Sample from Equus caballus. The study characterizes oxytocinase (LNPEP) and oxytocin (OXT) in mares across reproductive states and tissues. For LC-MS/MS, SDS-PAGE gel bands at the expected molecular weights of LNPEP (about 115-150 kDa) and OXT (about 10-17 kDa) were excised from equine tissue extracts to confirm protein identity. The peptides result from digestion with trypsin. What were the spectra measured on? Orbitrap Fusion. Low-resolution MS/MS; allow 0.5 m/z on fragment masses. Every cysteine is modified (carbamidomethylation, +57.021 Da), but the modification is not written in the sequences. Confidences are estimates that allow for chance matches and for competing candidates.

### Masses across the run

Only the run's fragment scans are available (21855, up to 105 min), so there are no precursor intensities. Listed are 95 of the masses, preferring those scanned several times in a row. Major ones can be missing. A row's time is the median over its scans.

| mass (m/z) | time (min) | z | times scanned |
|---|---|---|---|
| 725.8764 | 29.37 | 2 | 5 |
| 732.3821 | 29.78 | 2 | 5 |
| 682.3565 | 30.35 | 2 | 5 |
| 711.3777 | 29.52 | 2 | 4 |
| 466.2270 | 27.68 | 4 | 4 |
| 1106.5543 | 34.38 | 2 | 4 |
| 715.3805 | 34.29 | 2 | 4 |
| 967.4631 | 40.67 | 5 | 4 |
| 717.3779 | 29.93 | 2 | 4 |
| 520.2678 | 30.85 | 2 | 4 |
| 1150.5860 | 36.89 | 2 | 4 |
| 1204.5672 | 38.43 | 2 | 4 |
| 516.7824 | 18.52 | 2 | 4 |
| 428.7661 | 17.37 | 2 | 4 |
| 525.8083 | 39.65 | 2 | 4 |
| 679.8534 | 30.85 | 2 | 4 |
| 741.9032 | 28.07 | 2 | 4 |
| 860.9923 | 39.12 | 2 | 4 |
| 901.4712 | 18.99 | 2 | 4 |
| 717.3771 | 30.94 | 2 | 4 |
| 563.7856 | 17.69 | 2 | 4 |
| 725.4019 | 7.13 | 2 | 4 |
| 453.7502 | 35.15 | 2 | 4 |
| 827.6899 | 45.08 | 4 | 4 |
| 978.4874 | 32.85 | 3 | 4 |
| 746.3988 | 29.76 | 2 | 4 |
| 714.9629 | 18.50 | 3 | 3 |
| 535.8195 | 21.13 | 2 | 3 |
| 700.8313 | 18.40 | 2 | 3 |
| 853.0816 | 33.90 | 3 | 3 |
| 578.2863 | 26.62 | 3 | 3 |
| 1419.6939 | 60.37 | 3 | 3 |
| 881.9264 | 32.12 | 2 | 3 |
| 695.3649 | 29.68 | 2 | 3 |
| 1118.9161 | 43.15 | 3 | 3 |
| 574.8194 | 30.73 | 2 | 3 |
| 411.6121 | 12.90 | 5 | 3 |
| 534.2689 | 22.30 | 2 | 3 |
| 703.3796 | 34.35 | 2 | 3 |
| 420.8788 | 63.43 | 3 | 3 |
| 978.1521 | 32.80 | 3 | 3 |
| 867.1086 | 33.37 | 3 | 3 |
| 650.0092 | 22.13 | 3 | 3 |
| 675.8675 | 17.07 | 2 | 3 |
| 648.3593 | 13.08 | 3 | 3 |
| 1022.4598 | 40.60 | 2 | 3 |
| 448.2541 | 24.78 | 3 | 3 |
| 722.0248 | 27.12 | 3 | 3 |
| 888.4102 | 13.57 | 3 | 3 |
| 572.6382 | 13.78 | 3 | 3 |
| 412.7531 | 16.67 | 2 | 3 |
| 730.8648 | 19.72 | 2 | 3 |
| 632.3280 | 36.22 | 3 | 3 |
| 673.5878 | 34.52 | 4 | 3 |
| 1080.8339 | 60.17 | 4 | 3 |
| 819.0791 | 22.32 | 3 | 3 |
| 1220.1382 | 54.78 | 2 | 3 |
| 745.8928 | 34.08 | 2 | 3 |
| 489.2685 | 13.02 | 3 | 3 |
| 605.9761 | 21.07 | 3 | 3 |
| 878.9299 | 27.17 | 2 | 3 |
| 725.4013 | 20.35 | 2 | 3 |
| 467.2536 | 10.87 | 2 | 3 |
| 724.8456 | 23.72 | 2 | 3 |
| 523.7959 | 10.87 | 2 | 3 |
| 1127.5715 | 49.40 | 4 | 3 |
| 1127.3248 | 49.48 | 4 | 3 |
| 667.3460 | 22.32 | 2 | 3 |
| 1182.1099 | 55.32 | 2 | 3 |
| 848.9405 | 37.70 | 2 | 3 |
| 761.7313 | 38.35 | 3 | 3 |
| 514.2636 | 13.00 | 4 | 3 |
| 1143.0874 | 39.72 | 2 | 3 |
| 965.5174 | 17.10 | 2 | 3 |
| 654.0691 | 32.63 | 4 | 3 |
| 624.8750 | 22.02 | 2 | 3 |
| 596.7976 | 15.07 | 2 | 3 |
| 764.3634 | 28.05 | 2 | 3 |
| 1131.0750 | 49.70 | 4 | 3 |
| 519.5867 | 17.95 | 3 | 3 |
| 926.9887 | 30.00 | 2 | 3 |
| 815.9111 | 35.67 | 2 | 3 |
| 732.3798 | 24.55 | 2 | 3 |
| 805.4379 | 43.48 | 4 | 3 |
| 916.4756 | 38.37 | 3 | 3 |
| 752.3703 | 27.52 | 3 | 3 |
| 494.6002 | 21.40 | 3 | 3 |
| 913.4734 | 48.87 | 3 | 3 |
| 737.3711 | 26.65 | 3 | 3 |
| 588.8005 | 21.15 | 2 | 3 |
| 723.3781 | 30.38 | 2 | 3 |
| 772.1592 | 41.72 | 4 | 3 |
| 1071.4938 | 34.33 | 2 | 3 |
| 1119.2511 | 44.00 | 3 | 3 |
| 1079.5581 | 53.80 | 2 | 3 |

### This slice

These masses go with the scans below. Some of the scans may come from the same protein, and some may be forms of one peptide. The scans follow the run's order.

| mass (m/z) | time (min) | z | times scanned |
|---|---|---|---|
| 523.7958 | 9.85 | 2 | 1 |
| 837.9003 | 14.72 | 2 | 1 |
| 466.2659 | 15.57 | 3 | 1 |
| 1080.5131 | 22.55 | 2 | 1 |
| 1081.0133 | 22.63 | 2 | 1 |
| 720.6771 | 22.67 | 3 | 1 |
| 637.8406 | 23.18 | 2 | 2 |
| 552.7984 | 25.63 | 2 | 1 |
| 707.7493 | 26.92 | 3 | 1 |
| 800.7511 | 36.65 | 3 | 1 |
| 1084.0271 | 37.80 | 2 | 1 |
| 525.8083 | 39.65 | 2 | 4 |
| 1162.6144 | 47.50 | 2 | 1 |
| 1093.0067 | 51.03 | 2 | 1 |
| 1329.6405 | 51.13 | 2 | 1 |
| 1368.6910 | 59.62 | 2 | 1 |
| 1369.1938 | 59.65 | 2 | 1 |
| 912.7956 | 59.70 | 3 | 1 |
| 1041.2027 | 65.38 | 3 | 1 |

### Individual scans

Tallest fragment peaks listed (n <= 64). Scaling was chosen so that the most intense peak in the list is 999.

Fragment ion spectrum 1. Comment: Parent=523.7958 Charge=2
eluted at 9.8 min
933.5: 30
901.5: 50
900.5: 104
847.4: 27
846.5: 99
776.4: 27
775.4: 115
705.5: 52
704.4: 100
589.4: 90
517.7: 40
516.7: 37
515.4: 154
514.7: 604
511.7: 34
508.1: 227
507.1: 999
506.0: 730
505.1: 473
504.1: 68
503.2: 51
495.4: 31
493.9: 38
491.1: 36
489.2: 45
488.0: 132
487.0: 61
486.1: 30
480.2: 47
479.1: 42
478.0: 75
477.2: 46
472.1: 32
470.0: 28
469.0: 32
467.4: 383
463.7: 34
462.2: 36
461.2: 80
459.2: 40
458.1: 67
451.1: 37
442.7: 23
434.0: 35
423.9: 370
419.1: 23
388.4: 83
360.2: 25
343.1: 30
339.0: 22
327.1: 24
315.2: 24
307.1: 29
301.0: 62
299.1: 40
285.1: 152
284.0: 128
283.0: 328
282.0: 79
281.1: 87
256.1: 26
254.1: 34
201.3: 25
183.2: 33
Proposed sequence: ISAVSTANGVK
Match probability: 0.80
From: Glutamate rich 5 (ERICH5, A0A9L0S073), if the peptide is right
Peak assignments:
933.5: 30 = y10
901.5: 50 = b10 13C
900.5: 104 = b10
847.4: 27 = y9 13C
846.5: 99 = y9
776.4: 27 = y8 13C
775.4: 115 = y8
705.5: 52 = ?
704.4: 100 = ?
589.4: 90 = y6
517.7: 40 = ?
516.7: 37 = ?
515.4: 154 = ?
514.7: 604 = prec-H2O^2+
511.7: 34 = ?
508.1: 227 = ?
507.1: 999 = ?
506.0: 730 = ?
505.1: 473 = ?
504.1: 68 = ?
503.2: 51 = ?
495.4: 31 = ?
493.9: 38 = ?
491.1: 36 = ?
489.2: 45 = ?
488.0: 132 = ?
487.0: 61 = ?
486.1: 30 = ?
480.2: 47 = ?
479.1: 42 = ?
478.0: 75 = ?
477.2: 46 = ?
472.1: 32 = ?
470.0: 28 = ?
469.0: 32 = ?
467.4: 383 = y10^2+
463.7: 34 = ?
462.2: 36 = ?
461.2: 80 = ?
459.2: 40 = ?
458.1: 67 = ?
451.1: 37 = ?
442.7: 23 = ?
434.0: 35 = ?
423.9: 370 = y9^2+
419.1: 23 = ?
388.4: 83 = y8^2+
360.2: 25 = ?
343.1: 30 = ?
339.0: 22 = ?
327.1: 24 = ?
315.2: 24 = ?
307.1: 29 = ?
301.0: 62 = ?
299.1: 40 = ?
285.1: 152 = y3-H2O
284.0: 128 = ?
283.0: 328 = ?
282.0: 79 = ?
281.1: 87 = ?
256.1: 26 = ?
254.1: 34 = b3-H2O
201.3: 25 = b2
183.2: 33 = b2-H2O

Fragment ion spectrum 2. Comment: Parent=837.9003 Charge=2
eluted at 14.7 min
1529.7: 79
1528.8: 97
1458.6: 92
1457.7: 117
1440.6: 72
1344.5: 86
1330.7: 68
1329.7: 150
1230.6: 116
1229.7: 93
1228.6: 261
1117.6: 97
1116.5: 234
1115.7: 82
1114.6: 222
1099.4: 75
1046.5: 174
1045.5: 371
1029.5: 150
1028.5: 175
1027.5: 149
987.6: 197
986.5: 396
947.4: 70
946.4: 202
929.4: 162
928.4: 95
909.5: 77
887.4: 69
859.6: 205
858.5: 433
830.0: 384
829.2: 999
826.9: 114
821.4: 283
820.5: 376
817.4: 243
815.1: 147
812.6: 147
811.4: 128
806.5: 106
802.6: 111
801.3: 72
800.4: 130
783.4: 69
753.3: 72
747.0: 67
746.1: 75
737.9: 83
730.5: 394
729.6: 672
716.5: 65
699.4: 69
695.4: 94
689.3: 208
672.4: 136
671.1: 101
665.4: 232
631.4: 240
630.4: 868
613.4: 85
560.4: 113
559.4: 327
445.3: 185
Proposed sequence: SEETNQQEVANNLAK
Match probability: 0.99
From: DnaJ heat shock protein family (Hsp40) member C13 (DNAJC13, A0A3Q2HZS9)
Peak assignments:
1529.7: 79 = b14 13C
1528.8: 97 = b14
1458.6: 92 = b13 13C
1457.7: 117 = b13
1440.6: 72 = b13-NH3
1344.5: 86 = b12
1330.7: 68 = y12 13C
1329.7: 150 = y12
1230.6: 116 = b11
1229.7: 93 = y11 13C
1228.6: 261 = y11
1117.6: 97 = b10 13C
1116.5: 234 = b10
1115.7: 82 = y10 13C
1114.6: 222 = y10
1099.4: 75 = b10-NH3
1046.5: 174 = b9 13C
1045.5: 371 = b9
1029.5: 150 = ?
1028.5: 175 = b9-NH3
1027.5: 149 = b9-H2O
987.6: 197 = y9 13C
986.5: 396 = y9
947.4: 70 = b8 13C
946.4: 202 = b8
929.4: 162 = b8-NH3
928.4: 95 = b8-H2O
909.5: 77 = ?
887.4: 69 = ?
859.6: 205 = y8 13C
858.5: 433 = y8
830.0: 384 = ?
829.2: 999 = prec-H2O^2+
826.9: 114 = ?
821.4: 283 = ?
820.5: 376 = ?
817.4: 243 = b7
815.1: 147 = ?
812.6: 147 = ?
811.4: 128 = ?
806.5: 106 = ?
802.6: 111 = ?
801.3: 72 = b7-NH3 13C
800.4: 130 = b7-NH3
783.4: 69 = ?
753.3: 72 = ?
747.0: 67 = ?
746.1: 75 = ?
737.9: 83 = ?
730.5: 394 = y7 13C
729.6: 672 = y7
716.5: 65 = ?
699.4: 69 = ?
695.4: 94 = ?
689.3: 208 = b6
672.4: 136 = b6-NH3
671.1: 101 = ?
665.4: 232 = y12^2+
631.4: 240 = y6 13C
630.4: 868 = y6
613.4: 85 = y6-NH3
560.4: 113 = y5 13C
559.4: 327 = y5
445.3: 185 = y4

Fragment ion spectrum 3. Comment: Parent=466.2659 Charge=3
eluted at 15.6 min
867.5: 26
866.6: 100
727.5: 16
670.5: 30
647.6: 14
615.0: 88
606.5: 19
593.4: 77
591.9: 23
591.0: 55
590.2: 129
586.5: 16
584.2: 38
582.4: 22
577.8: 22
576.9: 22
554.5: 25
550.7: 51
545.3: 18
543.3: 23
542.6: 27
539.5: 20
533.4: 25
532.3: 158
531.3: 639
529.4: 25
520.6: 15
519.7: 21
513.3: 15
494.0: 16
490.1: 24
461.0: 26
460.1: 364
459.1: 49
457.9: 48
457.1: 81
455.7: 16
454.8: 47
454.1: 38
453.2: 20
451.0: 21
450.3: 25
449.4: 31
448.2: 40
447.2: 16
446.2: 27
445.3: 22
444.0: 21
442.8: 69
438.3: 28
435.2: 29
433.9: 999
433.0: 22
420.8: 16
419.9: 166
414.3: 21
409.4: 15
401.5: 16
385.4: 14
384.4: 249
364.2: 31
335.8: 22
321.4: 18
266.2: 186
Proposed sequence: APLKPYPVPTADK
Match probability: 0.99
From: Isoleucine--tRNA ligase, cytoplasmic (IARS1, A0A5F5PJ23)
Peak assignments:
867.5: 26 = b8 13C
866.6: 100 = b8
727.5: 16 = ?
670.5: 30 = b6
647.6: 14 = ?
615.0: 88 = y11^2+
606.5: 19 = ?
593.4: 77 = ?
591.9: 23 = ?
591.0: 55 = ?
590.2: 129 = ?
586.5: 16 = ?
584.2: 38 = ?
582.4: 22 = ?
577.8: 22 = ?
576.9: 22 = ?
554.5: 25 = ?
550.7: 51 = ?
545.3: 18 = ?
543.3: 23 = ?
542.6: 27 = ?
539.5: 20 = ?
533.4: 25 = ?
532.3: 158 = y5 13C
531.3: 639 = y5
529.4: 25 = ?
520.6: 15 = ?
519.7: 21 = ?
513.3: 15 = ?
494.0: 16 = ?
490.1: 24 = ?
461.0: 26 = ?
460.1: 364 = prec-H2O^3+
459.1: 49 = ?
457.9: 48 = ?
457.1: 81 = ?
455.7: 16 = ?
454.8: 47 = ?
454.1: 38 = ?
453.2: 20 = ?
451.0: 21 = ?
450.3: 25 = ?
449.4: 31 = ?
448.2: 40 = ?
447.2: 16 = ?
446.2: 27 = ?
445.3: 22 = ?
444.0: 21 = ?
442.8: 69 = ?
438.3: 28 = ?
435.2: 29 = ?
433.9: 999 = b8^2+
433.0: 22 = ?
420.8: 16 = ?
419.9: 166 = ?
414.3: 21 = ?
409.4: 15 = ?
401.5: 16 = ?
385.4: 14 = ?
384.4: 249 = b7^2+
364.2: 31 = y7^2+
335.8: 22 = b6^2+
321.4: 18 = ?
266.2: 186 = y5^2+

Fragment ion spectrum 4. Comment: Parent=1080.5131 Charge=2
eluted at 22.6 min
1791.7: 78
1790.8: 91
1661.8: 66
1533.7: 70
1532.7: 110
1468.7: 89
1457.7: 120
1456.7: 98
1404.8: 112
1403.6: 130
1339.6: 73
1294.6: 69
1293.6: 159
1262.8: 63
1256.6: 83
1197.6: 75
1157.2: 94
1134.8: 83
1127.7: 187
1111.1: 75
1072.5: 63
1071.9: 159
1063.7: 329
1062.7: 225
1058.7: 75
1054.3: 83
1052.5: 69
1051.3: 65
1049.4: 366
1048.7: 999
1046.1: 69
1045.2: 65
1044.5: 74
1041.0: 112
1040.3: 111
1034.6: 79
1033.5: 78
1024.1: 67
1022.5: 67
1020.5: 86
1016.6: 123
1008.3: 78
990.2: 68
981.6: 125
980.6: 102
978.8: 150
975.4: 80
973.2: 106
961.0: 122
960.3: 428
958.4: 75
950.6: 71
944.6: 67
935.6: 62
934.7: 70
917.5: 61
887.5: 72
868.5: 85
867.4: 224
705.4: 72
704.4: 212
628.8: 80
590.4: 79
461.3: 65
Proposed sequence: LQKEEEM(ox)EFLYNENTVK
Match probability: 0.99
From: Isoleucine--tRNA ligase, cytoplasmic (IARS1, A0A5F5PJ23)
Peak assignments:
1791.7: 78 = y14 13C
1790.8: 91 = y14
1661.8: 66 = y13
1533.7: 70 = y12 13C
1532.7: 110 = y12
1468.7: 89 = ?
1457.7: 120 = ?
1456.7: 98 = b11
1404.8: 112 = y11 13C
1403.6: 130 = y11
1339.6: 73 = ?
1294.6: 69 = b10 13C
1293.6: 159 = b10
1262.8: 63 = ?
1256.6: 83 = y10
1197.6: 75 = ?
1157.2: 94 = ?
1134.8: 83 = ?
1127.7: 187 = y9
1111.1: 75 = ?
1072.5: 63 = ?
1071.9: 159 = prec-H2O^2+
1063.7: 329 = ?
1062.7: 225 = ?
1058.7: 75 = ?
1054.3: 83 = ?
1052.5: 69 = ?
1051.3: 65 = ?
1049.4: 366 = ?
1048.7: 999 = ?
1046.1: 69 = ?
1045.2: 65 = ?
1044.5: 74 = ?
1041.0: 112 = ?
1040.3: 111 = ?
1034.6: 79 = ?
1033.5: 78 = b8
1024.1: 67 = y16^2+
1022.5: 67 = ?
1020.5: 86 = ?
1016.6: 123 = ?
1008.3: 78 = ?
990.2: 68 = ?
981.6: 125 = ?
980.6: 102 = y8
978.8: 150 = ?
975.4: 80 = ?
973.2: 106 = ?
961.0: 122 = ?
960.3: 428 = y15^2+
958.4: 75 = ?
950.6: 71 = ?
944.6: 67 = ?
935.6: 62 = ?
934.7: 70 = ?
917.5: 61 = ?
887.5: 72 = b7-NH3
868.5: 85 = y7 13C
867.4: 224 = y7
705.4: 72 = y6 13C
704.4: 212 = y6
628.8: 80 = y10^2+
590.4: 79 = y5
461.3: 65 = y4

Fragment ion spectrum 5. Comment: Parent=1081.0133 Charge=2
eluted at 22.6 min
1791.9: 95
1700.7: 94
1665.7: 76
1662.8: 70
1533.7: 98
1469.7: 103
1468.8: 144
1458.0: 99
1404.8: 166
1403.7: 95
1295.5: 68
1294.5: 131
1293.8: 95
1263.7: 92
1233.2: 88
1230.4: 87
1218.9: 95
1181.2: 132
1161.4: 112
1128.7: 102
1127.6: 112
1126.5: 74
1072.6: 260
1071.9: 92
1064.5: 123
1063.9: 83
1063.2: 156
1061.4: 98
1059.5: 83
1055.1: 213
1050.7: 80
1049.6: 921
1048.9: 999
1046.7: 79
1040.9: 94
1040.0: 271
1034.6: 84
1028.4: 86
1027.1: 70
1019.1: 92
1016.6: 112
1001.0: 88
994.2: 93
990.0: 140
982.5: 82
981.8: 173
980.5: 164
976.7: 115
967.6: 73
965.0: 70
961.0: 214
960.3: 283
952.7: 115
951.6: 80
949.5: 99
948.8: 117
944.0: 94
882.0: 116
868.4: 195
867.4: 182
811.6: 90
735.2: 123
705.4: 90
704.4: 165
Proposed sequence: LQKEEEM(ox)EFLYNENTVK picked at isotope +1
Match probability: 0.80
Lower-ranked matches: LQ(deam)KEEEM(ox)EFLYNENTVK [0.05]
The 1 Da shift has two readings: isotope or deamidation.
From: Isoleucine--tRNA ligase, cytoplasmic (IARS1, A0A5F5PJ23)
Peak assignments, assuming the first:
1791.9: 95 = ?
1700.7: 94 = ?
1665.7: 76 = ?
1662.8: 70 = ?
1533.7: 98 = ?
1469.7: 103 = ?
1468.8: 144 = ?
1458.0: 99 = ?
1404.8: 166 = ?
1403.7: 95 = y11
1295.5: 68 = ?
1294.5: 131 = ?
1293.8: 95 = ?
1263.7: 92 = ?
1233.2: 88 = ?
1230.4: 87 = ?
1218.9: 95 = ?
1181.2: 132 = ?
1161.4: 112 = ?
1128.7: 102 = ?
1127.6: 112 = y9
1126.5: 74 = ?
1072.6: 260 = ?
1071.9: 92 = ?
1064.5: 123 = ?
1063.9: 83 = ?
1063.2: 156 = ?
1061.4: 98 = ?
1059.5: 83 = ?
1055.1: 213 = ?
1050.7: 80 = ?
1049.6: 921 = ?
1048.9: 999 = ?
1046.7: 79 = ?
1040.9: 94 = ?
1040.0: 271 = ?
1034.6: 84 = ?
1028.4: 86 = ?
1027.1: 70 = ?
1019.1: 92 = ?
1016.6: 112 = ?
1001.0: 88 = ?
994.2: 93 = ?
990.0: 140 = ?
982.5: 82 = ?
981.8: 173 = ?
980.5: 164 = y8
976.7: 115 = ?
967.6: 73 = ?
965.0: 70 = ?
961.0: 214 = ?
960.3: 283 = ?
952.7: 115 = ?
951.6: 80 = ?
949.5: 99 = ?
948.8: 117 = ?
944.0: 94 = ?
882.0: 116 = ?
868.4: 195 = ?
867.4: 182 = y7
811.6: 90 = ?
735.2: 123 = ?
705.4: 90 = y6 13C
704.4: 165 = y6

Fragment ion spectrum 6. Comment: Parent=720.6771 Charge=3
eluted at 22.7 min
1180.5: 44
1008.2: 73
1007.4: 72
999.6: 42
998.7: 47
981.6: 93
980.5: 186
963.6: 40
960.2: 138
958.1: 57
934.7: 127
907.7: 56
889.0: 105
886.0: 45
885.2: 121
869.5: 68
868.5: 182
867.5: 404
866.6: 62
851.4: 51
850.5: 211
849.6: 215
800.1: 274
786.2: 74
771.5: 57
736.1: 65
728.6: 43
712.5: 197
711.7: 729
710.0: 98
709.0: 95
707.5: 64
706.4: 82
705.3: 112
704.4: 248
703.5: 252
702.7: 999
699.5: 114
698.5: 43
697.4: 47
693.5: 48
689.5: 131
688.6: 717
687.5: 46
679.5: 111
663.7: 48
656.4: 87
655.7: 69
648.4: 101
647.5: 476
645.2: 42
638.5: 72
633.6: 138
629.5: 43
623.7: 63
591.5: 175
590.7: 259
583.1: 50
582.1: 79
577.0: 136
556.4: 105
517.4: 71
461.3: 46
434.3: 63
Same neutral mass as scan 4, in a different charge state and at about the same time. Recurring here: that scan's y4, y7, y8 and y15^2+.
Proposed sequence: LQKEEEM(ox)EFLYNENTVK
Match probability: 0.99
From: Isoleucine--tRNA ligase, cytoplasmic (IARS1, A0A5F5PJ23)
Peak assignments:
1180.5: 44 = b9
1008.2: 73 = ?
1007.4: 72 = b16^2+
999.6: 42 = ?
998.7: 47 = ?
981.6: 93 = y8 13C
980.5: 186 = y8
963.6: 40 = ?
960.2: 138 = y15^2+
958.1: 57 = b15^2+
934.7: 127 = ?
907.7: 56 = b14^2+
889.0: 105 = ?
886.0: 45 = ?
885.2: 121 = ?
869.5: 68 = ?
868.5: 182 = y7 13C
867.5: 404 = y7
866.6: 62 = ?
851.4: 51 = ?
850.5: 211 = ?
849.6: 215 = ?
800.1: 274 = ?
786.2: 74 = b12^2+
771.5: 57 = ?
736.1: 65 = ?
728.6: 43 = ?
712.5: 197 = ?
711.7: 729 = ?
710.0: 98 = ?
709.0: 95 = ?
707.5: 64 = ?
706.4: 82 = ?
705.3: 112 = ?
704.4: 248 = ?
703.5: 252 = ?
702.7: 999 = y11^2+
699.5: 114 = ?
698.5: 43 = ?
697.4: 47 = ?
693.5: 48 = ?
689.5: 131 = ?
688.6: 717 = ?
687.5: 46 = ?
679.5: 111 = ?
663.7: 48 = ?
656.4: 87 = ?
655.7: 69 = ?
648.4: 101 = ?
647.5: 476 = b10^2+
645.2: 42 = ?
638.5: 72 = ?
633.6: 138 = ?
629.5: 43 = ?
623.7: 63 = ?
591.5: 175 = ?
590.7: 259 = ?
583.1: 50 = ?
582.1: 79 = ?
577.0: 136 = ?
556.4: 105 = ?
517.4: 71 = b8^2+
461.3: 46 = y4
434.3: 63 = y7^2+

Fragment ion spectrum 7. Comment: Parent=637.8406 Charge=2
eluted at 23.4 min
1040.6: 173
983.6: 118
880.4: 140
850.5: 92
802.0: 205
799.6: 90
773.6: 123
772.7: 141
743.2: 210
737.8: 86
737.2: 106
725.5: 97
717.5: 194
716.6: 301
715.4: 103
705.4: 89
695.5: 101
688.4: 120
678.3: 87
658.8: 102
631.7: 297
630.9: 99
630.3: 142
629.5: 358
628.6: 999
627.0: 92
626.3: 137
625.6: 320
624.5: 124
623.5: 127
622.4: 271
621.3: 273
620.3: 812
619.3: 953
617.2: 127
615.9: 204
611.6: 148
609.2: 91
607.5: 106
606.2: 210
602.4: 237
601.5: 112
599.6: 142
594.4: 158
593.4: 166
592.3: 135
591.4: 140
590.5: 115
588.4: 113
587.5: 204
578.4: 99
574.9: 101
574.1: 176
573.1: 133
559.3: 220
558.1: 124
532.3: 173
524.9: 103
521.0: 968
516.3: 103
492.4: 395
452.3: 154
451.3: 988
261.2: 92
Proposed sequence: AYGPGLEGGLVNK
Match probability: 0.99
From: Filamin C (FLNC, A0A5F5PPS0)
Peak assignments:
1040.6: 173 = y11
983.6: 118 = y10
880.4: 140 = ?
850.5: 92 = ?
802.0: 205 = ?
799.6: 90 = ?
773.6: 123 = ?
772.7: 141 = ?
743.2: 210 = ?
737.8: 86 = ?
737.2: 106 = ?
725.5: 97 = ?
717.5: 194 = ?
716.6: 301 = y7
715.4: 103 = ?
705.4: 89 = ?
695.5: 101 = ?
688.4: 120 = b7
678.3: 87 = ?
658.8: 102 = ?
631.7: 297 = ?
630.9: 99 = ?
630.3: 142 = ?
629.5: 358 = ?
628.6: 999 = prec-H2O^2+
627.0: 92 = ?
626.3: 137 = ?
625.6: 320 = ?
624.5: 124 = ?
623.5: 127 = ?
622.4: 271 = ?
621.3: 273 = ?
620.3: 812 = ?
619.3: 953 = ?
617.2: 127 = ?
615.9: 204 = ?
611.6: 148 = ?
609.2: 91 = ?
607.5: 106 = ?
606.2: 210 = ?
602.4: 237 = y12^2+
601.5: 112 = ?
599.6: 142 = ?
594.4: 158 = ?
593.4: 166 = ?
592.3: 135 = ?
591.4: 140 = ?
590.5: 115 = ?
588.4: 113 = ?
587.5: 204 = y6
578.4: 99 = ?
574.9: 101 = ?
574.1: 176 = ?
573.1: 133 = ?
559.3: 220 = b6
558.1: 124 = ?
532.3: 173 = ?
524.9: 103 = ?
521.0: 968 = y11^2+
516.3: 103 = ?
492.4: 395 = y10^2+
452.3: 154 = ?
451.3: 988 = ?
261.2: 92 = y2

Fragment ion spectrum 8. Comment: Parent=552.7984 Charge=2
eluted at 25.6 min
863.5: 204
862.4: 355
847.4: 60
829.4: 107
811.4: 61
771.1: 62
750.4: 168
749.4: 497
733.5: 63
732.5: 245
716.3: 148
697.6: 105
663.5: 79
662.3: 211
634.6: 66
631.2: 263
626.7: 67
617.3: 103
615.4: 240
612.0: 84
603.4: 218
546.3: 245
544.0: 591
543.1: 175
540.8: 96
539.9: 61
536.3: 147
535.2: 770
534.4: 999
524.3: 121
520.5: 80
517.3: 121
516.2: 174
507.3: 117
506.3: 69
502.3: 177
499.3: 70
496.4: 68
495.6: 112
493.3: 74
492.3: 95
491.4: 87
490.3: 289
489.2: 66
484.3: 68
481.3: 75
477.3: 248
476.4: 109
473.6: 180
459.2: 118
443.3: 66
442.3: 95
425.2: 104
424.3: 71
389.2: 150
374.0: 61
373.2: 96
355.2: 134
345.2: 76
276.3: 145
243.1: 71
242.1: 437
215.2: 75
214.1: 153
Proposed sequence: GSDLEITLTR
Match probability: 0.99
From: Isoleucine--tRNA ligase, cytoplasmic (IARS1, A0A5F5PJ23)
Peak assignments:
863.5: 204 = ?
862.4: 355 = ?
847.4: 60 = ?
829.4: 107 = b8
811.4: 61 = b8-H2O
771.1: 62 = ?
750.4: 168 = ?
749.4: 497 = ?
733.5: 63 = y6 13C
732.5: 245 = y6
716.3: 148 = b7
697.6: 105 = ?
663.5: 79 = ?
662.3: 211 = ?
634.6: 66 = ?
631.2: 263 = ?
626.7: 67 = ?
617.3: 103 = ?
615.4: 240 = b6
612.0: 84 = ?
603.4: 218 = y5
546.3: 245 = ?
544.0: 591 = prec-H2O^2+
543.1: 175 = ?
540.8: 96 = ?
539.9: 61 = ?
536.3: 147 = ?
535.2: 770 = ?
534.4: 999 = ?
524.3: 121 = ?
520.5: 80 = ?
517.3: 121 = ?
516.2: 174 = ?
507.3: 117 = ?
506.3: 69 = ?
502.3: 177 = b5
499.3: 70 = ?
496.4: 68 = ?
495.6: 112 = ?
493.3: 74 = ?
492.3: 95 = ?
491.4: 87 = y4 13C
490.3: 289 = y4
489.2: 66 = ?
484.3: 68 = b5-H2O
481.3: 75 = ?
477.3: 248 = ?
476.4: 109 = ?
473.6: 180 = ?
459.2: 118 = ?
443.3: 66 = ?
442.3: 95 = ?
425.2: 104 = ?
424.3: 71 = ?
389.2: 150 = y3
374.0: 61 = ?
373.2: 96 = b4
355.2: 134 = b4-H2O
345.2: 76 = a4
276.3: 145 = y2
243.1: 71 = ?
242.1: 437 = b3-H2O
215.2: 75 = ?
214.1: 153 = ?

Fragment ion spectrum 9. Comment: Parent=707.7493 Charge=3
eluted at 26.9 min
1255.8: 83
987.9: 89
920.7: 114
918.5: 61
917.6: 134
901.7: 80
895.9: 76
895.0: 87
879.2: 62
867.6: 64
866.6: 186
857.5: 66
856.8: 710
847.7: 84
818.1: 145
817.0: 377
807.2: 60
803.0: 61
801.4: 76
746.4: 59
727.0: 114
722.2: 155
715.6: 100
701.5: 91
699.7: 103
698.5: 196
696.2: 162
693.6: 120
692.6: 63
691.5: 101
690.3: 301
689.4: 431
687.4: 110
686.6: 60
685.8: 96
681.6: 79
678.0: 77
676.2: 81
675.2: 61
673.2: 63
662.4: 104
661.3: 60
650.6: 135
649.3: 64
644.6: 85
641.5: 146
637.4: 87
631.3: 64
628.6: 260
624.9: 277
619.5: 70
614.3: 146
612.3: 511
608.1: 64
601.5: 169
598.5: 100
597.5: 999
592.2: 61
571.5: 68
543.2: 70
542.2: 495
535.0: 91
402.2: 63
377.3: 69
Compared with scan 3, the neutral mass is about 724.45 Da heavier. Shared peaks include that scan's b8. Moved by the same mass, divided by the ion's charge: scan 3's b7^2+ to 746.4 (b14^2+ here), y5 to 1255.8 (y11 here), y5^2+ to 628.6 (y11^2+ here).
Proposed sequence: APLKPYPVPTADKILIQEK
Match probability: 0.90
From: Isoleucine--tRNA ligase, cytoplasmic (IARS1, A0A5F5PJ23)
Peak assignments:
1255.8: 83 = y11
987.9: 89 = b18^2+
920.7: 114 = y16^2+
918.5: 61 = ?
917.6: 134 = ?
901.7: 80 = ?
895.9: 76 = ?
895.0: 87 = ?
879.2: 62 = ?
867.6: 64 = b8 13C
866.6: 186 = b8
857.5: 66 = ?
856.8: 710 = y15^2+
847.7: 84 = y15-H2O^2+
818.1: 145 = ?
817.0: 377 = ?
807.2: 60 = ?
803.0: 61 = b15^2+
801.4: 76 = ?
746.4: 59 = b14^2+
727.0: 114 = ?
722.2: 155 = ?
715.6: 100 = ?
701.5: 91 = ?
699.7: 103 = ?
698.5: 196 = ?
696.2: 162 = ?
693.6: 120 = ?
692.6: 63 = ?
691.5: 101 = ?
690.3: 301 = ?
689.4: 431 = ?
687.4: 110 = ?
686.6: 60 = ?
685.8: 96 = ?
681.6: 79 = ?
678.0: 77 = y12^2+
676.2: 81 = ?
675.2: 61 = ?
673.2: 63 = ?
662.4: 104 = ?
661.3: 60 = ?
650.6: 135 = ?
649.3: 64 = ?
644.6: 85 = ?
641.5: 146 = ?
637.4: 87 = ?
631.3: 64 = ?
628.6: 260 = y11^2+
624.9: 277 = ?
619.5: 70 = y11-H2O^2+
614.3: 146 = y16^3+
612.3: 511 = y5-H2O
608.1: 64 = ?
601.5: 169 = ?
598.5: 100 = ?
597.5: 999 = ?
592.2: 61 = ?
571.5: 68 = ?
543.2: 70 = ?
542.2: 495 = ?
535.0: 91 = ?
402.2: 63 = ?
377.3: 69 = ?

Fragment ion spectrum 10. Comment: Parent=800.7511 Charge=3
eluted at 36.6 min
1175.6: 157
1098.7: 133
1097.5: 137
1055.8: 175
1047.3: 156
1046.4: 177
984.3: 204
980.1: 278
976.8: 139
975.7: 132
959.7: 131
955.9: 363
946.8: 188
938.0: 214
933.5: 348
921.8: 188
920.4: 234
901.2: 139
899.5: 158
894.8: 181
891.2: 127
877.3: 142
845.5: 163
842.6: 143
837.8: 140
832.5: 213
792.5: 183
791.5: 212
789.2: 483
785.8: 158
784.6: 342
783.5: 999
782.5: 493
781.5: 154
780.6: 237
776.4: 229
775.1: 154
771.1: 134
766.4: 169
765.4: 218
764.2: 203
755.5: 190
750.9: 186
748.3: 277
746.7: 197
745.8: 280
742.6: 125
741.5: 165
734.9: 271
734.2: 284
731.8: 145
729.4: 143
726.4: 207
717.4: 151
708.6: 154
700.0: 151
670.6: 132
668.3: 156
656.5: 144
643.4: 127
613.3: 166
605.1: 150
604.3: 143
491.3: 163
Proposed sequence: LAVFHGETEIQNQTDLLSLSGK
Match probability: 0.99
From: Isoleucine--tRNA ligase, cytoplasmic (IARS1, A0A5F5PJ23)
Peak assignments:
1175.6: 157 = y11
1098.7: 133 = ?
1097.5: 137 = b10
1055.8: 175 = b19^2+
1047.3: 156 = ?
1046.4: 177 = ?
984.3: 204 = ?
980.1: 278 = ?
976.8: 139 = ?
975.7: 132 = ?
959.7: 131 = ?
955.9: 363 = b17^2+
946.8: 188 = ?
938.0: 214 = ?
933.5: 348 = y9
921.8: 188 = ?
920.4: 234 = ?
901.2: 139 = ?
899.5: 158 = ?
894.8: 181 = ?
891.2: 127 = ?
877.3: 142 = ?
845.5: 163 = ?
842.6: 143 = b15^2+
837.8: 140 = ?
832.5: 213 = y8
792.5: 183 = ?
791.5: 212 = ?
789.2: 483 = ?
785.8: 158 = ?
784.6: 342 = ?
783.5: 999 = ?
782.5: 493 = ?
781.5: 154 = ?
780.6: 237 = ?
776.4: 229 = ?
775.1: 154 = ?
771.1: 134 = ?
766.4: 169 = ?
765.4: 218 = ?
764.2: 203 = ?
755.5: 190 = ?
750.9: 186 = ?
748.3: 277 = ?
746.7: 197 = ?
745.8: 280 = ?
742.6: 125 = ?
741.5: 165 = ?
734.9: 271 = ?
734.2: 284 = ?
731.8: 145 = ?
729.4: 143 = ?
726.4: 207 = ?
717.4: 151 = y7
708.6: 154 = ?
700.0: 151 = ?
670.6: 132 = b12^2+
668.3: 156 = ?
656.5: 144 = ?
643.4: 127 = ?
613.3: 166 = b11^2+
605.1: 150 = ?
604.3: 143 = y6
491.3: 163 = y5

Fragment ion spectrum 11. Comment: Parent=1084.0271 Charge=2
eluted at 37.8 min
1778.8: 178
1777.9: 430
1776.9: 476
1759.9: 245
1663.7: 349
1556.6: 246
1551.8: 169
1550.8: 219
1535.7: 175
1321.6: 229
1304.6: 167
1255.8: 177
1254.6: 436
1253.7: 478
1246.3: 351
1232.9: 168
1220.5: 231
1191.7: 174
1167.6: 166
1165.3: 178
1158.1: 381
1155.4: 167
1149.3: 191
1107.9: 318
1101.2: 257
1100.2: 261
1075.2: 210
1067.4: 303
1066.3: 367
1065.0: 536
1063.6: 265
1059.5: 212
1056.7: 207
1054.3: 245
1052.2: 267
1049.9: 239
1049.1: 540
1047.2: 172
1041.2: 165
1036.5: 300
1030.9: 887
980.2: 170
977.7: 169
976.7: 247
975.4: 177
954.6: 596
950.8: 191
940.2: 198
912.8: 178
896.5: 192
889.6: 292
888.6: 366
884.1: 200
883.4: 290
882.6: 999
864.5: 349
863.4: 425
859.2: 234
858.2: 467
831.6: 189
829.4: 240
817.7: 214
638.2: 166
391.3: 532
Proposed sequence: LFLNETQTDEITEEIPM(ox)K
Match probability: 0.90
From: Isoleucine--tRNA ligase, cytoplasmic (IARS1, A0A5F5PJ23)
Peak assignments:
1778.8: 178 = ?
1777.9: 430 = b15 13C
1776.9: 476 = b15
1759.9: 245 = b15-NH3
1663.7: 349 = b14
1556.6: 246 = ?
1551.8: 169 = y13 13C
1550.8: 219 = y13
1535.7: 175 = ?
1321.6: 229 = y11
1304.6: 167 = b11
1255.8: 177 = ?
1254.6: 436 = ?
1253.7: 478 = ?
1246.3: 351 = ?
1232.9: 168 = ?
1220.5: 231 = y10
1191.7: 174 = b10
1167.6: 166 = ?
1165.3: 178 = ?
1158.1: 381 = ?
1155.4: 167 = ?
1149.3: 191 = ?
1107.9: 318 = ?
1101.2: 257 = ?
1100.2: 261 = ?
1075.2: 210 = prec-H2O^2+
1067.4: 303 = ?
1066.3: 367 = ?
1065.0: 536 = ?
1063.6: 265 = ?
1059.5: 212 = ?
1056.7: 207 = ?
1054.3: 245 = ?
1052.2: 267 = ?
1049.9: 239 = ?
1049.1: 540 = ?
1047.2: 172 = ?
1041.2: 165 = ?
1036.5: 300 = ?
1030.9: 887 = ?
980.2: 170 = ?
977.7: 169 = y8 13C
976.7: 247 = y8
975.4: 177 = ?
954.6: 596 = ?
950.8: 191 = ?
940.2: 198 = ?
912.8: 178 = ?
896.5: 192 = ?
889.6: 292 = ?
888.6: 366 = ?
884.1: 200 = ?
883.4: 290 = ?
882.6: 999 = ?
864.5: 349 = ?
863.4: 425 = y7
859.2: 234 = ?
858.2: 467 = ?
831.6: 189 = ?
829.4: 240 = b7-NH3
817.7: 214 = ?
638.2: 166 = ?
391.3: 532 = y3

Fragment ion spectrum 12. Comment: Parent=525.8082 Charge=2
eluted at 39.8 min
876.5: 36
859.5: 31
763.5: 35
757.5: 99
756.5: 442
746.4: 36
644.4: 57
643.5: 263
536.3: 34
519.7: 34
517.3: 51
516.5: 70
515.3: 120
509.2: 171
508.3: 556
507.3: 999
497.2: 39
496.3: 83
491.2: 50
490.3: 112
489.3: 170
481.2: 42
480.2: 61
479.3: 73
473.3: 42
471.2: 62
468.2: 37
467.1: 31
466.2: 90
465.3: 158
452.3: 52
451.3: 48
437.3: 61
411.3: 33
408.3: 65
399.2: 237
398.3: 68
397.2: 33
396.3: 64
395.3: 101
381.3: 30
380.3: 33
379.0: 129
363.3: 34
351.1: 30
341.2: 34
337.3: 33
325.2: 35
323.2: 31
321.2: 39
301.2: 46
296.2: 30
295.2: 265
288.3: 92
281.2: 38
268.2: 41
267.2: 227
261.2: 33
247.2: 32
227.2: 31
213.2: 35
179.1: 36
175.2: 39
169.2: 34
Proposed sequence: FFIQNILR
Match probability: 0.99
From: Isoleucine--tRNA ligase, cytoplasmic (IARS1, A0A5F5PJ23)
Peak assignments:
876.5: 36 = b7
859.5: 31 = b7-NH3
763.5: 35 = b6
757.5: 99 = y6 13C
756.5: 442 = y6
746.4: 36 = b6-NH3
644.4: 57 = y5 13C
643.5: 263 = y5
536.3: 34 = b4
519.7: 34 = ?
517.3: 51 = ?
516.5: 70 = ?
515.3: 120 = y4
509.2: 171 = ?
508.3: 556 = ?
507.3: 999 = ?
497.2: 39 = ?
496.3: 83 = ?
491.2: 50 = ?
490.3: 112 = ?
489.3: 170 = ?
481.2: 42 = ?
480.2: 61 = ?
479.3: 73 = ?
473.3: 42 = ?
471.2: 62 = ?
468.2: 37 = ?
467.1: 31 = ?
466.2: 90 = ?
465.3: 158 = ?
452.3: 52 = ?
451.3: 48 = ?
437.3: 61 = ?
411.3: 33 = ?
408.3: 65 = b3
399.2: 237 = ?
398.3: 68 = ?
397.2: 33 = ?
396.3: 64 = ?
395.3: 101 = ?
381.3: 30 = ?
380.3: 33 = a3
379.0: 129 = y6^2+
363.3: 34 = ?
351.1: 30 = ?
341.2: 34 = ?
337.3: 33 = ?
325.2: 35 = ?
323.2: 31 = ?
321.2: 39 = ?
301.2: 46 = ?
296.2: 30 = ?
295.2: 265 = b2
288.3: 92 = y2
281.2: 38 = ?
268.2: 41 = ?
267.2: 227 = a2
261.2: 33 = ?
247.2: 32 = ?
227.2: 31 = ?
213.2: 35 = ?
179.1: 36 = ?
175.2: 39 = y1
169.2: 34 = ?

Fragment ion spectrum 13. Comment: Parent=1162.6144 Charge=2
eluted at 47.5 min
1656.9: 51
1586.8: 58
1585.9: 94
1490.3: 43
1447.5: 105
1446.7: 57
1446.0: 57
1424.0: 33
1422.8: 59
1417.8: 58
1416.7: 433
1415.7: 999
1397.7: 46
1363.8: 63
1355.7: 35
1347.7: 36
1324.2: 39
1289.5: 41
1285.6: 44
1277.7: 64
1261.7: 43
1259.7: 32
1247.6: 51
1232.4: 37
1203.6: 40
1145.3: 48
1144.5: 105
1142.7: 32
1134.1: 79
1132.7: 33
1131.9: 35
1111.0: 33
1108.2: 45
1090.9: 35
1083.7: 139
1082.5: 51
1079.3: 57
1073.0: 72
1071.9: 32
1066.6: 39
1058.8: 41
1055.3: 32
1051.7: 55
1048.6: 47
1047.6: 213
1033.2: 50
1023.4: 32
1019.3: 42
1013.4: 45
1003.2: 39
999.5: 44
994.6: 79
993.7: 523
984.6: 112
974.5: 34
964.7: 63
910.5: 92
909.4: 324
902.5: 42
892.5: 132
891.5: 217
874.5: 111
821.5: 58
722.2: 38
Proposed sequence: ASGPGLNAAGIPASLPVEFTIDAR
Match probability: 0.90
From: Filamin C (FLNC, A0A5F5PPS0)
Peak assignments:
1656.9: 51 = y16
1586.8: 58 = y15 13C
1585.9: 94 = y15
1490.3: 43 = ?
1447.5: 105 = ?
1446.7: 57 = ?
1446.0: 57 = ?
1424.0: 33 = ?
1422.8: 59 = ?
1417.8: 58 = ?
1416.7: 433 = y13 13C
1415.7: 999 = y13
1397.7: 46 = y13-H2O
1363.8: 63 = ?
1355.7: 35 = ?
1347.7: 36 = ?
1324.2: 39 = ?
1289.5: 41 = ?
1285.6: 44 = ?
1277.7: 64 = b15
1261.7: 43 = ?
1259.7: 32 = b15-H2O
1247.6: 51 = y11
1232.4: 37 = ?
1203.6: 40 = ?
1145.3: 48 = ?
1144.5: 105 = ?
1142.7: 32 = y10-H2O
1134.1: 79 = ?
1132.7: 33 = ?
1131.9: 35 = ?
1111.0: 33 = ?
1108.2: 45 = ?
1090.9: 35 = ?
1083.7: 139 = y22^2+
1082.5: 51 = ?
1079.3: 57 = ?
1073.0: 72 = ?
1071.9: 32 = ?
1066.6: 39 = ?
1058.8: 41 = ?
1055.3: 32 = ?
1051.7: 55 = ?
1048.6: 47 = y9 13C
1047.6: 213 = y9
1033.2: 50 = ?
1023.4: 32 = ?
1019.3: 42 = ?
1013.4: 45 = ?
1003.2: 39 = ?
999.5: 44 = ?
994.6: 79 = ?
993.7: 523 = ?
984.6: 112 = ?
974.5: 34 = ?
964.7: 63 = ?
910.5: 92 = b11 13C
909.4: 324 = b11
902.5: 42 = ?
892.5: 132 = ?
891.5: 217 = b11-H2O
874.5: 111 = ?
821.5: 58 = ?
722.2: 38 = ?

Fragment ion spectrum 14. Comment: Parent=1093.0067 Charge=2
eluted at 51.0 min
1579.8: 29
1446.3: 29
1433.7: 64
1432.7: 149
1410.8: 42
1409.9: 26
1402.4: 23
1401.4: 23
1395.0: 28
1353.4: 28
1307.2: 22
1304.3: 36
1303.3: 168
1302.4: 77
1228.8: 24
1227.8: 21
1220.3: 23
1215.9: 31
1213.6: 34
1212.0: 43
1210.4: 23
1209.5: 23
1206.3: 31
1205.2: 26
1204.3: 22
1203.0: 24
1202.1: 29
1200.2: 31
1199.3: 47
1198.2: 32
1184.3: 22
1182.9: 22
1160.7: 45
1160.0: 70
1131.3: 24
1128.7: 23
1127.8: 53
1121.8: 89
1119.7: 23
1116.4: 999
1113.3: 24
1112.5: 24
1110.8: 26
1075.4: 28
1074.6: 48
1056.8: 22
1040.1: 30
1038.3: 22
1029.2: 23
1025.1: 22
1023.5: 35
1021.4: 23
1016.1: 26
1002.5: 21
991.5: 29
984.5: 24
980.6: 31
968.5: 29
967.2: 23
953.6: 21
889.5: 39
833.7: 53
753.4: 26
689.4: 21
Proposed sequence: EFEEAFPADFIAEGIDQTR
Match probability: 0.90
From: Isoleucine--tRNA ligase, cytoplasmic (IARS1, A0A5F5PJ23)
Peak assignments:
1579.8: 29 = y14
1446.3: 29 = ?
1433.7: 64 = y13 13C
1432.7: 149 = y13
1410.8: 42 = ?
1409.9: 26 = ?
1402.4: 23 = ?
1401.4: 23 = ?
1395.0: 28 = ?
1353.4: 28 = ?
1307.2: 22 = ?
1304.3: 36 = ?
1303.3: 168 = ?
1302.4: 77 = ?
1228.8: 24 = ?
1227.8: 21 = ?
1220.3: 23 = ?
1215.9: 31 = ?
1213.6: 34 = ?
1212.0: 43 = ?
1210.4: 23 = ?
1209.5: 23 = ?
1206.3: 31 = ?
1205.2: 26 = ?
1204.3: 22 = ?
1203.0: 24 = ?
1202.1: 29 = ?
1200.2: 31 = ?
1199.3: 47 = ?
1198.2: 32 = ?
1184.3: 22 = ?
1182.9: 22 = ?
1160.7: 45 = ?
1160.0: 70 = ?
1131.3: 24 = ?
1128.7: 23 = ?
1127.8: 53 = ?
1121.8: 89 = ?
1119.7: 23 = ?
1116.4: 999 = ?
1113.3: 24 = ?
1112.5: 24 = ?
1110.8: 26 = ?
1075.4: 28 = ?
1074.6: 48 = ?
1056.8: 22 = ?
1040.1: 30 = ?
1038.3: 22 = ?
1029.2: 23 = ?
1025.1: 22 = ?
1023.5: 35 = ?
1021.4: 23 = ?
1016.1: 26 = ?
1002.5: 21 = y9
991.5: 29 = ?
984.5: 24 = y9-H2O
980.6: 31 = ?
968.5: 29 = ?
967.2: 23 = ?
953.6: 21 = ?
889.5: 39 = y8
833.7: 53 = ?
753.4: 26 = b6
689.4: 21 = y6

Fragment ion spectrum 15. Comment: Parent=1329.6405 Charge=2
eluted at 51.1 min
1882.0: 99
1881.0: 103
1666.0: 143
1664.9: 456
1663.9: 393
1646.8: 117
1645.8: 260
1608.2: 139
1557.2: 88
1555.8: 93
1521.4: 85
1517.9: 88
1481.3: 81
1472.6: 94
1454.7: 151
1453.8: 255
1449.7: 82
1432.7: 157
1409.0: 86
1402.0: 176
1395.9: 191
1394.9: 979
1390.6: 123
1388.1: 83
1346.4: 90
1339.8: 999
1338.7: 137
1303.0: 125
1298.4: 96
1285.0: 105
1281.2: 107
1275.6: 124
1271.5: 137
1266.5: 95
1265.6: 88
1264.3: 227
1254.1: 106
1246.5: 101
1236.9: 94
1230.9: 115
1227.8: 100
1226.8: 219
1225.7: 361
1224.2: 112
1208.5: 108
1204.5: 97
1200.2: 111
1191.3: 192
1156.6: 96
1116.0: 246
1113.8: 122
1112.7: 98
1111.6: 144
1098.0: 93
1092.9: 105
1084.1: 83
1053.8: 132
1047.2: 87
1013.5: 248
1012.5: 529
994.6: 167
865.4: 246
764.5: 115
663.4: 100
Proposed sequence: LYAQDADGCPIDINVFTTGNGIFR picked at isotope +1
Match probability: 0.90
From: Filamin C (FLNC, A0A5F5PPS0)
Peak assignments:
1882.0: 99 = y17 13C
1881.0: 103 = y17
1666.0: 143 = ?
1664.9: 456 = y15 13C
1663.9: 393 = y15
1646.8: 117 = b15 13C
1645.8: 260 = b15
1608.2: 139 = ?
1557.2: 88 = ?
1555.8: 93 = ?
1521.4: 85 = ?
1517.9: 88 = ?
1481.3: 81 = ?
1472.6: 94 = ?
1454.7: 151 = y13 13C
1453.8: 255 = y13
1449.7: 82 = ?
1432.7: 157 = b13
1409.0: 86 = ?
1402.0: 176 = ?
1395.9: 191 = ?
1394.9: 979 = ?
1390.6: 123 = ?
1388.1: 83 = ?
1346.4: 90 = ?
1339.8: 999 = ?
1338.7: 137 = y12
1303.0: 125 = ?
1298.4: 96 = ?
1285.0: 105 = ?
1281.2: 107 = ?
1275.6: 124 = ?
1271.5: 137 = ?
1266.5: 95 = ?
1265.6: 88 = ?
1264.3: 227 = ?
1254.1: 106 = ?
1246.5: 101 = ?
1236.9: 94 = ?
1230.9: 115 = ?
1227.8: 100 = ?
1226.8: 219 = y11 13C
1225.7: 361 = y11
1224.2: 112 = ?
1208.5: 108 = ?
1204.5: 97 = b11
1200.2: 111 = ?
1191.3: 192 = y22^2+
1156.6: 96 = ?
1116.0: 246 = ?
1113.8: 122 = ?
1112.7: 98 = y10 13C
1111.6: 144 = y10
1098.0: 93 = ?
1092.9: 105 = ?
1084.1: 83 = ?
1053.8: 132 = ?
1047.2: 87 = ?
1013.5: 248 = y9 13C
1012.5: 529 = y9
994.6: 167 = ?
865.4: 246 = y8
764.5: 115 = y7
663.4: 100 = y6

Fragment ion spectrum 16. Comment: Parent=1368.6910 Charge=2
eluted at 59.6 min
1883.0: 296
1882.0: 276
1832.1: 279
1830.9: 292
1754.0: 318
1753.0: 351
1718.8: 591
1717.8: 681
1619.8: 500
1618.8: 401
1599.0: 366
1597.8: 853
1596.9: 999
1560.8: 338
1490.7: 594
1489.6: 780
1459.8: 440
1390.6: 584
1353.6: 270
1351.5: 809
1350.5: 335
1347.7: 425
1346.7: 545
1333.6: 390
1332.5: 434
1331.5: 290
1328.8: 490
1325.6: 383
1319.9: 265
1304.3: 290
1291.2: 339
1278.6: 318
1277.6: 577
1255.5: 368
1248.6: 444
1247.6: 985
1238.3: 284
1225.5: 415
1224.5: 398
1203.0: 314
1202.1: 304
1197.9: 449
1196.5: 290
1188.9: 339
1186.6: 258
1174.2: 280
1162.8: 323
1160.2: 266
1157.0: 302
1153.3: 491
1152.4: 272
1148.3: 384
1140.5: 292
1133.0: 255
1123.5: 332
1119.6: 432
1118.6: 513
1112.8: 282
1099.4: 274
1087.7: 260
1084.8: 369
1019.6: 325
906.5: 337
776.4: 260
Proposed sequence: VQYTAYEEGVHLVEVLYDDVAVPK
Match probability: 0.99
From: Filamin C (FLNC, A0A5F5PPS0)
Peak assignments:
1883.0: 296 = y17 13C
1882.0: 276 = y17
1832.1: 279 = b16 13C
1830.9: 292 = b16
1754.0: 318 = y16 13C
1753.0: 351 = y16
1718.8: 591 = b15 13C
1717.8: 681 = b15
1619.8: 500 = b14 13C
1618.8: 401 = b14
1599.0: 366 = ?
1597.8: 853 = y14 13C
1596.9: 999 = y14
1560.8: 338 = ?
1490.7: 594 = b13 13C
1489.6: 780 = b13
1459.8: 440 = y13
1390.6: 584 = b12
1353.6: 270 = ?
1351.5: 809 = ?
1350.5: 335 = ?
1347.7: 425 = y12 13C
1346.7: 545 = y12
1333.6: 390 = ?
1332.5: 434 = ?
1331.5: 290 = ?
1328.8: 490 = ?
1325.6: 383 = ?
1319.9: 265 = ?
1304.3: 290 = ?
1291.2: 339 = ?
1278.6: 318 = b11 13C
1277.6: 577 = b11
1255.5: 368 = ?
1248.6: 444 = y11 13C
1247.6: 985 = y11
1238.3: 284 = b22-H2O^2+
1225.5: 415 = ?
1224.5: 398 = ?
1203.0: 314 = ?
1202.1: 304 = ?
1197.9: 449 = ?
1196.5: 290 = ?
1188.9: 339 = ?
1186.6: 258 = ?
1174.2: 280 = ?
1162.8: 323 = ?
1160.2: 266 = ?
1157.0: 302 = ?
1153.3: 491 = ?
1152.4: 272 = ?
1148.3: 384 = ?
1140.5: 292 = b10
1133.0: 255 = ?
1123.5: 332 = b10-NH3 or y20^2+
1119.6: 432 = y10 13C
1118.6: 513 = y10
1112.8: 282 = b19^2+
1099.4: 274 = ?
1087.7: 260 = y19^2+
1084.8: 369 = ?
1019.6: 325 = y9
906.5: 337 = y8
776.4: 260 = ?

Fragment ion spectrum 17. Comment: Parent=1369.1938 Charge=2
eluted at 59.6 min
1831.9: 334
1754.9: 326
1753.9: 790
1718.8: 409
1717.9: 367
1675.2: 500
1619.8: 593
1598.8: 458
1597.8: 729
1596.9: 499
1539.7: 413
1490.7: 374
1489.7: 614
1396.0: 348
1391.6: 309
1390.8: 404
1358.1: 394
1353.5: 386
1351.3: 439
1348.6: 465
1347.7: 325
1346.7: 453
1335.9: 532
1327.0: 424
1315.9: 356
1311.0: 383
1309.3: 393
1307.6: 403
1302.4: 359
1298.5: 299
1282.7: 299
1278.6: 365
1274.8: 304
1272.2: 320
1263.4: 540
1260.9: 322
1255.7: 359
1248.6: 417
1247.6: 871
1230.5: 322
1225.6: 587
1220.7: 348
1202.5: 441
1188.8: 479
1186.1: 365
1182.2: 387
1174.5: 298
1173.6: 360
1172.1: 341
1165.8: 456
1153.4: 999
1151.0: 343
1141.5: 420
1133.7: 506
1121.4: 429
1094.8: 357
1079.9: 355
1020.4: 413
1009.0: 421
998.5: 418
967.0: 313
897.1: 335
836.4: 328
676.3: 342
Proposed sequence: VQ(deam)YTAYEEGVHLVEVLYDDVAVPK
Match probability: 0.45
Lower-ranked matches: VQYTAYEEGVHLVEVLYDDVAVPK picked at isotope +1 [0.05]
The 1 Da shift has two readings: isotope or deamidation.
From: Filamin C (FLNC, A0A5F5PPS0), if the peptide is right
Peak assignments, assuming the first:
1831.9: 334 = b16
1754.9: 326 = ?
1753.9: 790 = ?
1718.8: 409 = ?
1717.9: 367 = ?
1675.2: 500 = ?
1619.8: 593 = b14
1598.8: 458 = ?
1597.8: 729 = ?
1596.9: 499 = y14
1539.7: 413 = ?
1490.7: 374 = ?
1489.7: 614 = ?
1396.0: 348 = ?
1391.6: 309 = ?
1390.8: 404 = ?
1358.1: 394 = ?
1353.5: 386 = ?
1351.3: 439 = ?
1348.6: 465 = ?
1347.7: 325 = y12 13C
1346.7: 453 = y12
1335.9: 532 = ?
1327.0: 424 = ?
1315.9: 356 = ?
1311.0: 383 = ?
1309.3: 393 = ?
1307.6: 403 = ?
1302.4: 359 = ?
1298.5: 299 = ?
1282.7: 299 = ?
1278.6: 365 = b11
1274.8: 304 = ?
1272.2: 320 = ?
1263.4: 540 = ?
1260.9: 322 = ?
1255.7: 359 = ?
1248.6: 417 = ?
1247.6: 871 = ?
1230.5: 322 = ?
1225.6: 587 = ?
1220.7: 348 = ?
1202.5: 441 = ?
1188.8: 479 = ?
1186.1: 365 = ?
1182.2: 387 = ?
1174.5: 298 = ?
1173.6: 360 = y21^2+
1172.1: 341 = ?
1165.8: 456 = ?
1153.4: 999 = ?
1151.0: 343 = ?
1141.5: 420 = b10
1133.7: 506 = ?
1121.4: 429 = ?
1094.8: 357 = ?
1079.9: 355 = ?
1020.4: 413 = ?
1009.0: 421 = ?
998.5: 418 = ?
967.0: 313 = ?
897.1: 335 = ?
836.4: 328 = ?
676.3: 342 = ?

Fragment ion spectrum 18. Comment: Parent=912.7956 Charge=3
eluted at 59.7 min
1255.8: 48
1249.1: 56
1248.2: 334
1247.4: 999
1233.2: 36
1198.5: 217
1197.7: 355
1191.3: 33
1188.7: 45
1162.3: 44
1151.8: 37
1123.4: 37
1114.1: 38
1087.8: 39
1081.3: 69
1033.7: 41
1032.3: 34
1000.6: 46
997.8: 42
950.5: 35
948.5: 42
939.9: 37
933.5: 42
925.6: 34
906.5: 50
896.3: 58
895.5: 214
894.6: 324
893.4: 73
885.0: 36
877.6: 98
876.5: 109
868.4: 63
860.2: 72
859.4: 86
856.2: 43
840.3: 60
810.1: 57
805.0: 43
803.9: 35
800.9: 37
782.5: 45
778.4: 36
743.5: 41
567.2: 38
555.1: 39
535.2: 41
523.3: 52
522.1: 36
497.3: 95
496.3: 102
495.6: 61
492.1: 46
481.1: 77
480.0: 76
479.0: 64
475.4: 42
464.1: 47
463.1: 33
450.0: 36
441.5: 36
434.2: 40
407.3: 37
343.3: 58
Proposed sequence: VQYTAYEEGVHLVEVLYDDVAVPK
Match probability: 0.90
From: Filamin C (FLNC, A0A5F5PPS0)
Peak assignments:
1255.8: 48 = ?
1249.1: 56 = ?
1248.2: 334 = ?
1247.4: 999 = b22^2+
1233.2: 36 = ?
1198.5: 217 = ?
1197.7: 355 = b21^2+
1191.3: 33 = ?
1188.7: 45 = ?
1162.3: 44 = b20^2+
1151.8: 37 = ?
1123.4: 37 = ?
1114.1: 38 = ?
1087.8: 39 = ?
1081.3: 69 = ?
1033.7: 41 = ?
1032.3: 34 = ?
1000.6: 46 = ?
997.8: 42 = ?
950.5: 35 = ?
948.5: 42 = ?
939.9: 37 = ?
933.5: 42 = ?
925.6: 34 = ?
906.5: 50 = y8
896.3: 58 = ?
895.5: 214 = ?
894.6: 324 = ?
893.4: 73 = ?
885.0: 36 = ?
877.6: 98 = ?
876.5: 109 = ?
868.4: 63 = ?
860.2: 72 = ?
859.4: 86 = b15^2+
856.2: 43 = ?
840.3: 60 = ?
810.1: 57 = ?
805.0: 43 = ?
803.9: 35 = ?
800.9: 37 = ?
782.5: 45 = ?
778.4: 36 = ?
743.5: 41 = y7
567.2: 38 = ?
555.1: 39 = ?
535.2: 41 = ?
523.3: 52 = ?
522.1: 36 = ?
497.3: 95 = ?
496.3: 102 = y5-NH3
495.6: 61 = ?
492.1: 46 = b4
481.1: 77 = ?
480.0: 76 = ?
479.0: 64 = ?
475.4: 42 = ?
464.1: 47 = ?
463.1: 33 = ?
450.0: 36 = ?
441.5: 36 = ?
434.2: 40 = ?
407.3: 37 = ?
343.3: 58 = y3

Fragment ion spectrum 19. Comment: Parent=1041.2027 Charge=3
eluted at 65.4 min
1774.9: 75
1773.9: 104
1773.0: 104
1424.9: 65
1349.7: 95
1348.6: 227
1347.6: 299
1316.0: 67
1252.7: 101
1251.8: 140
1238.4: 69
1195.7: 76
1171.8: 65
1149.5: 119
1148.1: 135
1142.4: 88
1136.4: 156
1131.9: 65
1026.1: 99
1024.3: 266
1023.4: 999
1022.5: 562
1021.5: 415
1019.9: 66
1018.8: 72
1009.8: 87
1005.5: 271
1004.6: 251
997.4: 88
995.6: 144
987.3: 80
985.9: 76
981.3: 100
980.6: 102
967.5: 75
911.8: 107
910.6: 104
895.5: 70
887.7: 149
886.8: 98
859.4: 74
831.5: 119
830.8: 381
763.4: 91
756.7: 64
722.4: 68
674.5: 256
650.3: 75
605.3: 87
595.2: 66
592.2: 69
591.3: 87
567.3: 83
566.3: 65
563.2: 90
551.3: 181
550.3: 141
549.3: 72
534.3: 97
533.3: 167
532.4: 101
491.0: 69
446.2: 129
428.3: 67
Proposed sequence: DFEPLLPPLPDNIPESEEAMRIVCLVK
Match probability: 0.90
From: MAGUK p55 subfamily member 4 (MPP4, F6UMS3)
Peak assignments:
1774.9: 75 = ?
1773.9: 104 = ?
1773.0: 104 = ?
1424.9: 65 = ?
1349.7: 95 = ?
1348.6: 227 = ?
1347.6: 299 = y11
1316.0: 67 = ?
1252.7: 101 = ?
1251.8: 140 = y22-H2O^2+
1238.4: 69 = ?
1195.7: 76 = ?
1171.8: 65 = ?
1149.5: 119 = ?
1148.1: 135 = ?
1142.4: 88 = ?
1136.4: 156 = ?
1131.9: 65 = ?
1026.1: 99 = ?
1024.3: 266 = ?
1023.4: 999 = ?
1022.5: 562 = b9
1021.5: 415 = ?
1019.9: 66 = ?
1018.8: 72 = ?
1009.8: 87 = ?
1005.5: 271 = b9-NH3
1004.6: 251 = b9-H2O
997.4: 88 = ?
995.6: 144 = ?
987.3: 80 = ?
985.9: 76 = ?
981.3: 100 = ?
980.6: 102 = ?
967.5: 75 = ?
911.8: 107 = ?
910.6: 104 = ?
895.5: 70 = ?
887.7: 149 = y15^2+ or y7
886.8: 98 = ?
859.4: 74 = ?
831.5: 119 = ?
830.8: 381 = y14^2+
763.4: 91 = ?
756.7: 64 = ?
722.4: 68 = b13-H2O^2+
674.5: 256 = y11^2+
650.3: 75 = ?
605.3: 87 = ?
595.2: 66 = ?
592.2: 69 = ?
591.3: 87 = ?
567.3: 83 = ?
566.3: 65 = ?
563.2: 90 = ?
551.3: 181 = ?
550.3: 141 = ?
549.3: 72 = ?
534.3: 97 = ?
533.3: 167 = ?
532.4: 101 = ?
491.0: 69 = ?
446.2: 129 = ?
428.3: 67 = ?

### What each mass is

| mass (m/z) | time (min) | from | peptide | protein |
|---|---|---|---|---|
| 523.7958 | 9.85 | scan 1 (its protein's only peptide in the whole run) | ISAVSTANGVK (uncertain) | ERICH5, if the peptide is right (rests on one peptide) |
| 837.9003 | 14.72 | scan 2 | SEETNQQEVANNLAK | DNAJC13 |
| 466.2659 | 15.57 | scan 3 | APLKPYPVPTADK | IARS1 |
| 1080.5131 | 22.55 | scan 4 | LQKEEEM(ox)EFLYNENTVK | IARS1 |
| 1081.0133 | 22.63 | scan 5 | LQKEEEM(ox)EFLYNENTVK picked at isotope +1 (uncertain) | IARS1 |
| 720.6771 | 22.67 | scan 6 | LQKEEEM(ox)EFLYNENTVK | IARS1 |
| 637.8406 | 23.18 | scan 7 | AYGPGLEGGLVNK | FLNC |
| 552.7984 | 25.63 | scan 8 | GSDLEITLTR | IARS1 |
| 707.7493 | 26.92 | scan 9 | APLKPYPVPTADKILIQEK | IARS1 |
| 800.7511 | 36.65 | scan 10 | LAVFHGETEIQNQTDLLSLSGK | IARS1 |
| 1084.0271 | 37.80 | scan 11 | LFLNETQTDEITEEIPM(ox)K | IARS1 |
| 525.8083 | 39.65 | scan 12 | FFIQNILR | IARS1 |
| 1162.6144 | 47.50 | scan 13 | ASGPGLNAAGIPASLPVEFTIDAR | FLNC |
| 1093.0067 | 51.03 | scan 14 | EFEEAFPADFIAEGIDQTR | IARS1 |
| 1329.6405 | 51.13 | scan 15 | LYAQDADGCPIDINVFTTGNGIFR picked at isotope +1 | FLNC |
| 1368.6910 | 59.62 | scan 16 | VQYTAYEEGVHLVEVLYDDVAVPK | FLNC |
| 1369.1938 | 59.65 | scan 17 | VQ(deam)YTAYEEGVHLVEVLYDDVAVPK (only a guess) | FLNC, if the peptide is right |
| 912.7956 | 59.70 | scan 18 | VQYTAYEEGVHLVEVLYDDVAVPK | FLNC |
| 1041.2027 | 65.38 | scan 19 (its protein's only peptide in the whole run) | DFEPLLPPLPDNIPESEEAMRIVCLVK | MPP4 (rests on one peptide) |

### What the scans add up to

- Scans 3, 4, 5, 6, 8, 9, 10, 11, 12 and 14: 8 peptides of Isoleucine--tRNA ligase, cytoplasmic (IARS1, A0A5F5PJ23). These scans cover residues 740-758, 855-879, 1232-1250, 1255-1264, 1322-1343 and 1420-1437 of its 1455 residues.
- Scans 7, 13, 15, 16 and 18: 4 peptides of Filamin C (FLNC, A0A5F5PPS0). These scans cover residues 881-904, 1491-1514, 1532-1544 and 1721-1744 of its 2869 residues. Scan 17 may belong here too.